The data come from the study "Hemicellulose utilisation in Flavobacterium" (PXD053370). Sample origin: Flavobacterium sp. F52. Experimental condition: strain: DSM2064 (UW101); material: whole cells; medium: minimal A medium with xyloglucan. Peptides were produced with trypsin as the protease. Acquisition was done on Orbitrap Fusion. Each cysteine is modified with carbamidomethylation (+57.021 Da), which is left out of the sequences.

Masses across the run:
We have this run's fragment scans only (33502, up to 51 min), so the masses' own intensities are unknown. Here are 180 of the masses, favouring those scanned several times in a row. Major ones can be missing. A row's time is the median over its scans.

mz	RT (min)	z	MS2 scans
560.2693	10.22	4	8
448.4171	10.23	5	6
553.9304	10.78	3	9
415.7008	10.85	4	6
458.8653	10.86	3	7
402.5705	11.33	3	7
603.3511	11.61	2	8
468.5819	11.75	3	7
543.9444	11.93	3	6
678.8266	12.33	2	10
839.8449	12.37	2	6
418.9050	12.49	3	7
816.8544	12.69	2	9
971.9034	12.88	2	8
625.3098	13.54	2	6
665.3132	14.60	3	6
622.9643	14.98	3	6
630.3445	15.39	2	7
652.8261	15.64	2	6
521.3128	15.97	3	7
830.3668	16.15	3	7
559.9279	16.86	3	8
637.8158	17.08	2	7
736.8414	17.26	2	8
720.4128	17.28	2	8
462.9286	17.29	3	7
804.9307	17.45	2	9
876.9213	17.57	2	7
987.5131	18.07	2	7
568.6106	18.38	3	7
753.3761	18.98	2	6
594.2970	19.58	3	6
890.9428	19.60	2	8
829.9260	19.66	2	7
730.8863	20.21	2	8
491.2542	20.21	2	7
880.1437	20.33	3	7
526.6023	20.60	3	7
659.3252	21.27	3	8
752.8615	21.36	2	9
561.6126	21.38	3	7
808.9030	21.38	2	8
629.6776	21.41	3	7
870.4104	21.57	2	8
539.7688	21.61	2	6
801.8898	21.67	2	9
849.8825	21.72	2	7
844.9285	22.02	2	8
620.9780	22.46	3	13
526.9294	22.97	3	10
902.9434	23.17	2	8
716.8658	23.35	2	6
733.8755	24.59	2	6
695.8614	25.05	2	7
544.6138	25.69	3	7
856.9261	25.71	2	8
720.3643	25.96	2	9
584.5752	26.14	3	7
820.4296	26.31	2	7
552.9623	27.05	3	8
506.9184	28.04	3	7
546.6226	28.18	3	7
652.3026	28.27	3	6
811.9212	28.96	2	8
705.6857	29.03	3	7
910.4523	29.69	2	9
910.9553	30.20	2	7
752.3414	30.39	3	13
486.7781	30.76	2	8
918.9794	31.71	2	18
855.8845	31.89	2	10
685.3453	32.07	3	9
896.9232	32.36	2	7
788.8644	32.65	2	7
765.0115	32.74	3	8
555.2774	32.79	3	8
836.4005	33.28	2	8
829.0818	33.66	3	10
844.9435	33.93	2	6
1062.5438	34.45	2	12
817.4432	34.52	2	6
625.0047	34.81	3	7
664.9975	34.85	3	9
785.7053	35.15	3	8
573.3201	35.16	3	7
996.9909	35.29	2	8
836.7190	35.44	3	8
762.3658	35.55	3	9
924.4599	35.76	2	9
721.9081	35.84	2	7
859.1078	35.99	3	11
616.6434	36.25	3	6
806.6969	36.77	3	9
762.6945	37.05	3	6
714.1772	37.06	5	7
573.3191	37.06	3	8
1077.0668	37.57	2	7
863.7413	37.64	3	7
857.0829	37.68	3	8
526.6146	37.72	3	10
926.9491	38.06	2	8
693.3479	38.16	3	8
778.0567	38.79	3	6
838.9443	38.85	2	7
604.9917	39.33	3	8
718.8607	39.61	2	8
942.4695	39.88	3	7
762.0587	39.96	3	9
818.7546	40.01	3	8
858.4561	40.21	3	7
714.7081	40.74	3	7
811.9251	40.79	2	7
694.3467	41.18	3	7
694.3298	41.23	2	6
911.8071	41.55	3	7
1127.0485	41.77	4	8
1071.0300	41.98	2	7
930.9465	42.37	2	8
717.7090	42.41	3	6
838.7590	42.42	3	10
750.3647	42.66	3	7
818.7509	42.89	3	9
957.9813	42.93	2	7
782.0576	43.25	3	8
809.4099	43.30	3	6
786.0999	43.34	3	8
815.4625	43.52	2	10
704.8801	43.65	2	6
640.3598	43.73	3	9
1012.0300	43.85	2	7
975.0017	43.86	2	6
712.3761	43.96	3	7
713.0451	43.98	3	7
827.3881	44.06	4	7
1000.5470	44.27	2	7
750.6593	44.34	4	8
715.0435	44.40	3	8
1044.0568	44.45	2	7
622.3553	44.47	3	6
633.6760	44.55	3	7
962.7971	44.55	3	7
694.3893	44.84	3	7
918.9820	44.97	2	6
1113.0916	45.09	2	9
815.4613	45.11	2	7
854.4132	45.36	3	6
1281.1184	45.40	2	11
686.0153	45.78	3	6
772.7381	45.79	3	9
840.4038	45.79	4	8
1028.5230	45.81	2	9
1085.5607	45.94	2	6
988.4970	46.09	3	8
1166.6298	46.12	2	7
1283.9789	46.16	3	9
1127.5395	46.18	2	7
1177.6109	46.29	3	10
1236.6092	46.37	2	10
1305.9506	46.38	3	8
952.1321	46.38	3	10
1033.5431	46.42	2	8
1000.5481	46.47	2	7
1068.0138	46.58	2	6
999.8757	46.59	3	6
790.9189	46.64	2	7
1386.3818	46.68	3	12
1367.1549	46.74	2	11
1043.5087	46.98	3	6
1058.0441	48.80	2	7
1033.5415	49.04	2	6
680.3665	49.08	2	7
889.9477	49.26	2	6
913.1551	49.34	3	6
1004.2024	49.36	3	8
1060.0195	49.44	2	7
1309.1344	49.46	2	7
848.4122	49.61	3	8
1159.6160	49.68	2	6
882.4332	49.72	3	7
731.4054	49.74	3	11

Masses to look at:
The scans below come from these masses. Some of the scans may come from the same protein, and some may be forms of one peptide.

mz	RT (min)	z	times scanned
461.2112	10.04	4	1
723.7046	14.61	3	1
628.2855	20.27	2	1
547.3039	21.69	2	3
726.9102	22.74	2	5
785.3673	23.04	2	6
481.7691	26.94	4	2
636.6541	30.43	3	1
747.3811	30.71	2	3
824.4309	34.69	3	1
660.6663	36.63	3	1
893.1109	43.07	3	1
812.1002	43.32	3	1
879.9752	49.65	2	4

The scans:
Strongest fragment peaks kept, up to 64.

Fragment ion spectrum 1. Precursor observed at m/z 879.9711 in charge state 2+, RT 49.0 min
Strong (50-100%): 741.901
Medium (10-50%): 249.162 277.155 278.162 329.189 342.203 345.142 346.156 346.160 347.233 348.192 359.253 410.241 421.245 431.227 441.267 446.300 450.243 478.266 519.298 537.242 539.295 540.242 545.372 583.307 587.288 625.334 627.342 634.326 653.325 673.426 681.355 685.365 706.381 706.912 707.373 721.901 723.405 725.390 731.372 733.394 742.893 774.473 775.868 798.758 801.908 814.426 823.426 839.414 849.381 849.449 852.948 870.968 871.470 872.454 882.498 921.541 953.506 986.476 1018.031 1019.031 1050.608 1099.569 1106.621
Proposed sequence: IYATGFGQFTQVVSLK
ID confidence: 99%
Marked peaks: 347.233 (y3), 446.300 (y4), 545.372 (y5), 673.426 (y6), 774.473 (y7), 921.541 (y8), 1106.621 (y10), 627.342 (y11++), 706.381 (y13++), 741.901 (y14++), 823.426 (y15++), 277.155 (b2), 348.192 (b3), 653.325 (b6), 733.394 (y14-NH3++), 814.426 (y15-H2O++), 431.227 (b4-H2O), 249.162 (a2), 625.334 (a6), 870.968 (prec-H2O++), 871.470 (prec-NH3++)

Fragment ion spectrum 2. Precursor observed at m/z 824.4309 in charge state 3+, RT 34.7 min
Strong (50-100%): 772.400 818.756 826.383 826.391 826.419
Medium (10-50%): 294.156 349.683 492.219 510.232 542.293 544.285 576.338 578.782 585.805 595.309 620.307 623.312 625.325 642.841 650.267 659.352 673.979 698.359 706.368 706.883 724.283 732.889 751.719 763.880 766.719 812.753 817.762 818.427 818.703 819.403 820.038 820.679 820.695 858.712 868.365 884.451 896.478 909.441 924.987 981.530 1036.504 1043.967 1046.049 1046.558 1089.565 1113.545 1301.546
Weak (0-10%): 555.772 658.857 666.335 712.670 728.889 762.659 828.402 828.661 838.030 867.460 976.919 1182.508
Proposed sequence: GVHSELGTLNFKQDQLESELVK
ID confidence: 90%
Marked peaks: 658.857 (y11++), 896.478 (y15++), 924.987 (y16++), 981.530 (y17++), 1046.049 (y18++), 1089.565 (y19++), 772.400 (y20+++), 294.156 (b3), 510.232 (b5), 623.312 (b6), 706.368 (b13++), 763.880 (b14++), 884.451 (b16++), 1113.545 (b20++), 585.805 (y10-H2O++), 492.219 (b5-H2O), 819.403 (b15-NH3++), 818.427 (prec-H2O+++), 818.756 (prec-NH3+++), 1046.558 (y18++ isotope)

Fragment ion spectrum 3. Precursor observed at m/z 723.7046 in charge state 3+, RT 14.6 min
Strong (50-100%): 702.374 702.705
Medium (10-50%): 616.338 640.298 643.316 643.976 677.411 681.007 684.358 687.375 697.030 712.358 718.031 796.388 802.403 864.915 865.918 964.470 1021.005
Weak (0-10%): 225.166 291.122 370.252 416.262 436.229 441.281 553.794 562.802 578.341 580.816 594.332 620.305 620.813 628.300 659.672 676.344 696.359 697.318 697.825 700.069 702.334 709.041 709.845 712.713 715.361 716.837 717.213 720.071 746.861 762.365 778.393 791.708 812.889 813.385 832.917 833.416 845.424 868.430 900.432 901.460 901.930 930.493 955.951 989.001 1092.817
Proposed sequence: KLGAAHVVNSM[Oxidation]DKDAAEQIR
ID confidence: 99%
Marked peaks: 416.262 (y3), 616.338 (y5), 687.375 (y6), 802.403 (y7), 930.493 (y8), 640.298 (y11++), 697.318 (y12++), 746.861 (y13++), 796.388 (y14++), 864.915 (y15++), 900.432 (y16++), 964.470 (y18++), 643.316 (y18+++), 1021.005 (y19++), 681.007 (y19+++), 370.252 (b4), 441.281 (b5), 578.341 (b6), 677.411 (b7), 562.802 (b11++), 620.305 (b12++), 684.358 (b13++), 832.917 (y15-CH4SO++), 955.951 (y18-NH3++), 553.794 (b11-H2O++), 868.430 (b17-H2O++), 989.001 (b19-H2O++), 702.374 (prec-CH4SO+++), 718.031 (prec-NH3+++), 697.825 (y12++ isotope), 702.705 (prec-CH4SO+++ isotope), 833.416 (y15-CH4SO++ isotope)

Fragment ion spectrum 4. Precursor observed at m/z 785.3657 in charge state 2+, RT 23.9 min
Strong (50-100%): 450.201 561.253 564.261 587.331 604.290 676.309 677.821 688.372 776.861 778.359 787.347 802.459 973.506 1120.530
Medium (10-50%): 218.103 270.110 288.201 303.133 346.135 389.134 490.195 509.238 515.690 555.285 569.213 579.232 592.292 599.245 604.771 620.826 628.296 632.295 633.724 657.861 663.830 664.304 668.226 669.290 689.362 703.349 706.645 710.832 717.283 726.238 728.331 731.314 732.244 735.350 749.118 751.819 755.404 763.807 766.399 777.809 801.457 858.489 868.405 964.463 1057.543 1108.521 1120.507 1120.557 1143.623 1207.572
Proposed sequence: TNFSM[Oxidation]N[Deamidated]GLTGNQIR
ID confidence: 98%
Marked peaks: 288.201 (y2), 587.331 (y5), 688.372 (y6), 801.457 (y7), 858.489 (y8), 973.506 (y9), 1120.530 (y10), 1207.572 (y11), 604.290 (y11++), 677.821 (y12++), 450.201 (b4), 346.135 (b3-NH3), 579.232 (b5-H2O), 776.861 (prec-NH3++)

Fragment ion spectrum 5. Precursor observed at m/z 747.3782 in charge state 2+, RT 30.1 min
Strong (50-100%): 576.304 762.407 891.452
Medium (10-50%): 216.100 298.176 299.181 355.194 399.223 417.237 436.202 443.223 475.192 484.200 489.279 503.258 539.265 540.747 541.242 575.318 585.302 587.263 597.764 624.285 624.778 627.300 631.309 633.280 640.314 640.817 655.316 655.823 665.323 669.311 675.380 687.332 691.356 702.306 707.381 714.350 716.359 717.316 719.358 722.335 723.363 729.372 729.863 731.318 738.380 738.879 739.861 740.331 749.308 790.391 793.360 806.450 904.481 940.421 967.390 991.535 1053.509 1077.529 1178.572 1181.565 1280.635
Proposed sequence: LTTTWESVSSINR
ID confidence: 99%
Marked peaks: 489.279 (y4), 576.304 (y5), 675.380 (y6), 762.407 (y7), 891.452 (y8), 1077.529 (y9), 539.265 (y9++), 1178.572 (y10), 640.314 (y11++), 417.237 (b4), 631.309 (y11-H2O++), 298.176 (b3-H2O), 399.223 (b4-H2O), 585.302 (b5-H2O), 714.350 (b6-H2O), 738.380 (prec-H2O++), 738.879 (prec-NH3++)

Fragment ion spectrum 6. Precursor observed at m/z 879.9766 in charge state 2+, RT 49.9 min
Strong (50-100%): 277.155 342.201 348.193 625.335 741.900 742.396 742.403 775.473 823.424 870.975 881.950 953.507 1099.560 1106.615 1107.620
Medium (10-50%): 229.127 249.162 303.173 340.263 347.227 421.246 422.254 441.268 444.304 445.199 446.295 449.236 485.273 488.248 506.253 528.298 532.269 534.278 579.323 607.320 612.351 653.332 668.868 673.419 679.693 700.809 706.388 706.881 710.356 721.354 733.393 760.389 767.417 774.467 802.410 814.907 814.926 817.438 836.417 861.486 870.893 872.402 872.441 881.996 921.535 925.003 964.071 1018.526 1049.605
Same precursor as scan 1. Shared peaks include scan 1's y4, y6, y7, y8, y10, y13++, y14++ and y15++.
Proposed sequence: IYATGFGQFTQVVSLK
ID confidence: 99%
Marked peaks: 347.227 (y3), 446.295 (y4), 673.419 (y6), 774.467 (y7), 921.535 (y8), 1049.605 (y9), 1106.615 (y10), 706.388 (y13++), 741.900 (y14++), 823.424 (y15++), 277.155 (b2), 348.193 (b3), 449.236 (b4), 506.253 (b5), 653.332 (b6), 710.356 (b7), 733.393 (y14-NH3++), 814.926 (y15-NH3++), 488.248 (b5-H2O), 249.162 (a2), 421.246 (a4), 625.335 (a6), 870.975 (prec-H2O++), 742.396 (y14++ isotope), 742.403 (y14++ isotope), 1107.620 (y10 isotope)

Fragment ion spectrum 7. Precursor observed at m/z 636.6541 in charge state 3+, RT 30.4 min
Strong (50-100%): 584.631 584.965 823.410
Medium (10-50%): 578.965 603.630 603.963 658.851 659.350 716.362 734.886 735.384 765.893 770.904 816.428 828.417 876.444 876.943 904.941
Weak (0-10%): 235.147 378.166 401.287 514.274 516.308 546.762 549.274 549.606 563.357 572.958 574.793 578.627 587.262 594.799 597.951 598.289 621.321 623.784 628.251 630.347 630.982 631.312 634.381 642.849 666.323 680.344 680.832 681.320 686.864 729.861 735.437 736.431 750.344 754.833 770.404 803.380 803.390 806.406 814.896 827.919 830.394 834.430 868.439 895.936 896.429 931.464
Proposed sequence: VYDVDKEKDWNDILR
ID confidence: 99%
Marked peaks: 401.287 (y3), 516.308 (y4), 630.347 (y5), 816.428 (y6), 931.464 (y7), 594.799 (y9++), 658.851 (y10++), 716.362 (y11++), 765.893 (y12++), 823.410 (y13++), 549.274 (y13+++), 904.941 (y14++), 603.630 (y14+++), 378.166 (b3), 546.762 (b9++), 814.896 (y13-NH3++), 895.936 (y14-H2O++), 896.429 (y14-NH3++), 235.147 (a2), 630.982 (prec-NH3+++), 549.606 (y13+++ isotope), 603.963 (y14+++ isotope), 631.312 (prec-NH3+++ isotope), 659.350 (y10++ isotope)

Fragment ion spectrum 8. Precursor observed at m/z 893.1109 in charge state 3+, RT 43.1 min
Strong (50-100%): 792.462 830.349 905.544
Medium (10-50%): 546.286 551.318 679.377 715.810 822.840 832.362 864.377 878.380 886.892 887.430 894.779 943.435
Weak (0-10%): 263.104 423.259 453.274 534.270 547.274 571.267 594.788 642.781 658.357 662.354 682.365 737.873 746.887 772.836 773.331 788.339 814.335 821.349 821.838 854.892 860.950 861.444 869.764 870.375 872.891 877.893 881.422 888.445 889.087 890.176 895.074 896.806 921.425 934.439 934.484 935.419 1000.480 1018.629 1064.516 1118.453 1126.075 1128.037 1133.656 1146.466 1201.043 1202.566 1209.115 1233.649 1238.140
Proposed sequence: MENYLHGLLDEDNDIIIQQYLK
ID confidence: 90%
Marked peaks: 423.259 (y3), 551.318 (y4), 679.377 (y5), 792.462 (y6), 905.544 (y7), 453.274 (y7++), 1018.629 (y8), 1133.656 (y9), 1209.115 (y20++), 788.339 (b6), 715.810 (b12++), 772.836 (b13++), 830.349 (b14++), 886.892 (b15++), 943.435 (b16++), 1128.037 (b19++), 662.354 (y5-NH3), 737.873 (y12-NH3++), 821.349 (b14-H2O++), 821.838 (b14-NH3++), 877.893 (b15-H2O++), 878.380 (b15-NH3++), 1201.043 (b20-NH3++), 887.430 (prec-NH3+++), 773.331 (b13++ isotope)

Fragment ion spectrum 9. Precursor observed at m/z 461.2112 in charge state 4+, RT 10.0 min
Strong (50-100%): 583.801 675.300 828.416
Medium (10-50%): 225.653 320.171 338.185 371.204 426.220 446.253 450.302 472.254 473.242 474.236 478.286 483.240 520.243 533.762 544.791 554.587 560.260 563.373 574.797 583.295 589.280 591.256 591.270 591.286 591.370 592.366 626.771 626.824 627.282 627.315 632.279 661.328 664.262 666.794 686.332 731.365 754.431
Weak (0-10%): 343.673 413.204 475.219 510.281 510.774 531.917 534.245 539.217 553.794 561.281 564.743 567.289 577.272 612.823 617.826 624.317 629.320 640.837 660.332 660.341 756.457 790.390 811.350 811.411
Proposed sequence: YSNKPADENHPYGHGR
ID confidence: 90%
From: Cation diffusion facilitator family transporter (SAMN02927916_3816, A0ABY0M0L2, Flavobacterium anhuiense)
Marked peaks: 426.220 (y4), 589.280 (y5), 686.332 (y6), 343.673 (y6++), 591.256 (y10++), 626.771 (y11++), 675.300 (y12++), 560.260 (y15+++), 661.328 (b6), 627.282 (b11++), 666.794 (y12-NH3++), 664.262 (internal-PADENH)
Another precursor seems to contribute: TIVTHPASTTHSK, charge 3, m/z 460.58; its peaks: 371.204 (y3), 472.254 (y4), 660.332 (y6), 731.365 (y7), 828.416 (y8)

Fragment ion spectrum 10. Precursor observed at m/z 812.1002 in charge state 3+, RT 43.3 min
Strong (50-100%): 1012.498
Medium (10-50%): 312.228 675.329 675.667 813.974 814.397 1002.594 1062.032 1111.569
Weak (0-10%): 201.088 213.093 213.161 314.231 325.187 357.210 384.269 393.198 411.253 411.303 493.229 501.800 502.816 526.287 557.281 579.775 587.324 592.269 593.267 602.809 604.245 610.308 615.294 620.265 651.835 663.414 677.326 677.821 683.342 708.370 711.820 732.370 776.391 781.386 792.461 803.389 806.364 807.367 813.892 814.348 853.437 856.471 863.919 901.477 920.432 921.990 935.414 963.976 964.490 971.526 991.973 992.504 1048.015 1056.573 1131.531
Proposed sequence: LVVVPSLLEAHDIIEMEEIER
ID confidence: 90%
From: Uncharacterized protein (BB050_03044, A0AAC9D1Q5, Flavobacterium anhuiense)
Marked peaks: 675.329 (y5), 806.364 (y6), 935.414 (y7), 807.367 (y13++), 863.919 (y14++), 963.976 (y16++), 1012.498 (y17++), 1062.032 (y18++), 1111.569 (y19++), 213.161 (b2), 312.228 (b3), 411.303 (b4)
Another precursor seems to contribute: AEASNFPLEVLYLR, charge 2, m/z 811.43; its peaks: 201.088 (b2), 620.265 (b6), 663.414 (y5), 792.461 (y6), 1002.594 (y8)

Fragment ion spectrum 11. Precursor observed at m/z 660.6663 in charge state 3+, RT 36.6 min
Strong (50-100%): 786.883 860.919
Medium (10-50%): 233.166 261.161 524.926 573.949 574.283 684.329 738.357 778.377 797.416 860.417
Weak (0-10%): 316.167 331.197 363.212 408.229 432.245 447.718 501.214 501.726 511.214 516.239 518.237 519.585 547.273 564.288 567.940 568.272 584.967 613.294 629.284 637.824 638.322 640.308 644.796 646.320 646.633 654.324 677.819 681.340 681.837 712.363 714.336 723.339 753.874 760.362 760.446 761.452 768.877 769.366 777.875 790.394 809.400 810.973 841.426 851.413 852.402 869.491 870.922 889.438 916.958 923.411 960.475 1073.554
Proposed sequence: FLFPNSSNIYLHDTPSK
ID confidence: 99%
From: Murein L,D-transpeptidase (BB050_02600, A0AAC9D3B3, Flavobacterium anhuiense)
Marked peaks: 331.197 (y3), 432.245 (y4), 547.273 (y5), 684.329 (y6), 797.416 (y7), 960.475 (y8), 1073.554 (y9), 637.824 (y11++), 681.340 (y12++), 738.357 (y13++), 786.883 (y14++), 524.926 (y14+++), 860.417 (y15++), 573.949 (y15+++), 916.958 (y16++), 261.161 (b2), 408.229 (b3), 777.875 (y14-H2O++), 778.377 (y14-NH3++), 851.413 (y15-H2O++), 233.166 (a2), 613.294 (internal-PNSSNI), 574.283 (y15+++ isotope), 638.322 (y11++ isotope), 681.837 (y12++ isotope), 860.919 (y15++ isotope)

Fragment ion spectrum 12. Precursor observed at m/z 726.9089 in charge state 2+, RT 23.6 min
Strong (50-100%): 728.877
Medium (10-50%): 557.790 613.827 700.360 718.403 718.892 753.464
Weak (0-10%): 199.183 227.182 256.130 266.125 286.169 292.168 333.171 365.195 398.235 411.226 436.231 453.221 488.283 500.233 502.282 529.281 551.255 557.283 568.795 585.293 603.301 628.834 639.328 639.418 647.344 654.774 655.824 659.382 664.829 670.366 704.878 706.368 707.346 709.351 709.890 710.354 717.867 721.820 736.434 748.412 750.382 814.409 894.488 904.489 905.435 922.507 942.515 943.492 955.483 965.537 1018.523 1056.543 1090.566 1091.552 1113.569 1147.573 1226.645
Proposed sequence: LLIGNKNPDLAER
ID confidence: 99%
Marked peaks: 488.283 (y4), 603.301 (y5), 700.360 (y6), 814.409 (y7), 942.515 (y8), 1056.543 (y9), 1113.569 (y10), 557.283 (y10++), 1226.645 (y11), 613.827 (y11++), 670.366 (y12++), 639.418 (b6), 753.464 (b7), 965.537 (b9), 585.293 (y5-H2O), 736.434 (b7-NH3), 199.183 (a2), 718.403 (prec-NH3++)

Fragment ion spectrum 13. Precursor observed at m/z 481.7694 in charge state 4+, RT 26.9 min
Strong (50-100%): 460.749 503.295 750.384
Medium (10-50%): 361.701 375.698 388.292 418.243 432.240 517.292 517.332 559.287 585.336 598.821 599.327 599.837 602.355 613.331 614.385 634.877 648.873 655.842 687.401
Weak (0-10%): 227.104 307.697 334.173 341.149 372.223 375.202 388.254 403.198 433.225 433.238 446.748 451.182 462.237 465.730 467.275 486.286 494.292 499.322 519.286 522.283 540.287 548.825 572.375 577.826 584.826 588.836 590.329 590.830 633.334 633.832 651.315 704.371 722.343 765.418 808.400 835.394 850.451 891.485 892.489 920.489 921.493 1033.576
Proposed sequence: IDRLDHLGIYNPELKK
ID confidence: 99%
Marked peaks: 388.292 (y3), 517.332 (y4), 614.385 (y5), 307.697 (y5++), 891.485 (y7), 613.331 (b5), 750.384 (b6), 375.698 (b6++), 432.240 (b7++), 920.489 (b8), 460.749 (b8++), 1033.576 (b9), 517.292 (b9++), 598.821 (b10++), 655.842 (b11++), 704.371 (b12++), 499.322 (y4-H2O), 585.336 (a5), 227.104 (internal-PE), 334.173 (internal-GIY)

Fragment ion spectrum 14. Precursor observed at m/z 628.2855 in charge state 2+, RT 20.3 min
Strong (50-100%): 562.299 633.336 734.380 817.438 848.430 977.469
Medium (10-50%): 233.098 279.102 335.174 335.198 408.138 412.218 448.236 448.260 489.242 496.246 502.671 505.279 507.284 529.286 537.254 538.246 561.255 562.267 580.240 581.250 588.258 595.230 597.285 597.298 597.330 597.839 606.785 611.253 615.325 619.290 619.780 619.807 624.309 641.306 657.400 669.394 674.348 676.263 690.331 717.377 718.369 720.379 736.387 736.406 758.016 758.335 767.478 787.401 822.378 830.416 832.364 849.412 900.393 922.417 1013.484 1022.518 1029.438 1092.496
Proposed sequence: YDENTAGGLMGK
ID confidence: 99%
From: Magnesium transporter MgtE (BB050_01737, A0A1G5CBN0, Flavobacterium anhuiense)
Marked peaks: 335.174 (y3), 448.260 (y4), 505.279 (y5), 562.299 (y6), 633.336 (y7), 734.380 (y8), 848.430 (y9), 977.469 (y10), 489.242 (y10++), 1092.496 (y11), 279.102 (b2), 408.138 (b3), 830.416 (y9-H2O), 538.246 (y11-NH3++), 676.263 (b6-H2O), 619.780 (prec-NH3++)

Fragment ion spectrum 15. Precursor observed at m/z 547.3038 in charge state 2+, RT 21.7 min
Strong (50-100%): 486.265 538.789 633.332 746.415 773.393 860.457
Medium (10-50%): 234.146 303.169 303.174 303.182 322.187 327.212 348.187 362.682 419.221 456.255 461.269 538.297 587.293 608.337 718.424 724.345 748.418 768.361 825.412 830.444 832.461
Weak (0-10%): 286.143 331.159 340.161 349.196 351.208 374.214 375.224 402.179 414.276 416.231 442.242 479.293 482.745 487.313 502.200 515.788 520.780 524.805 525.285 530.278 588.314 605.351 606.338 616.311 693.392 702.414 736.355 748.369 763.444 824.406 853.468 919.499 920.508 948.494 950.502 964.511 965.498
Proposed sequence: LRTDFLNSK
ID confidence: 99%
Marked peaks: 234.146 (y2), 348.187 (y3), 461.269 (y4), 608.337 (y5), 824.406 (y7), 486.265 (b4), 633.332 (b5), 746.415 (b6), 860.457 (b7), 331.159 (y3-NH3), 616.311 (b5-NH3), 718.424 (a6), 832.461 (a7), 538.297 (prec-H2O++), 538.789 (prec-NH3++)

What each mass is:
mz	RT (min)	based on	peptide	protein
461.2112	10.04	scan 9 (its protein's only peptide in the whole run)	YSNKPADENHPYGHGR	Cation diffusion facilitator family transporter (A0ABY0M0L2) (rests on one peptide)
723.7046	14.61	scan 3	KLGAAHVVNSM[Oxidation]DKDAAEQIR	-
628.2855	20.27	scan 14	YDENTAGGLMGK	Magnesium transporter MgtE (A0A1G5CBN0)
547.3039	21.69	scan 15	LRTDFLNSK	-
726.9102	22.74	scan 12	LLIGNKNPDLAER	-
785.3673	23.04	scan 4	TNFSM[Oxidation]N[Deamidated]GLTGNQIR	-
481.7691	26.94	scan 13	IDRLDHLGIYNPELKK	-
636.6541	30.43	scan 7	VYDVDKEKDWNDILR	-
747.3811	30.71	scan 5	LTTTWESVSSINR	-
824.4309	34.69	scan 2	GVHSELGTLNFKQDQLESELVK	-
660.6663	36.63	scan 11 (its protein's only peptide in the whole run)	FLFPNSSNIYLHDTPSK	Murein L,D-transpeptidase (A0AAC9D3B3) (rests on one peptide)
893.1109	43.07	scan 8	MENYLHGLLDEDNDIIIQQYLK	-
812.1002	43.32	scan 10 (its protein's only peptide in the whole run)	LVVVPSLLEAHDIIEMEEIER	Uncharacterized protein (A0AAC9D1Q5) (rests on one peptide)
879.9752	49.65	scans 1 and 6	IYATGFGQFTQVVSLK	-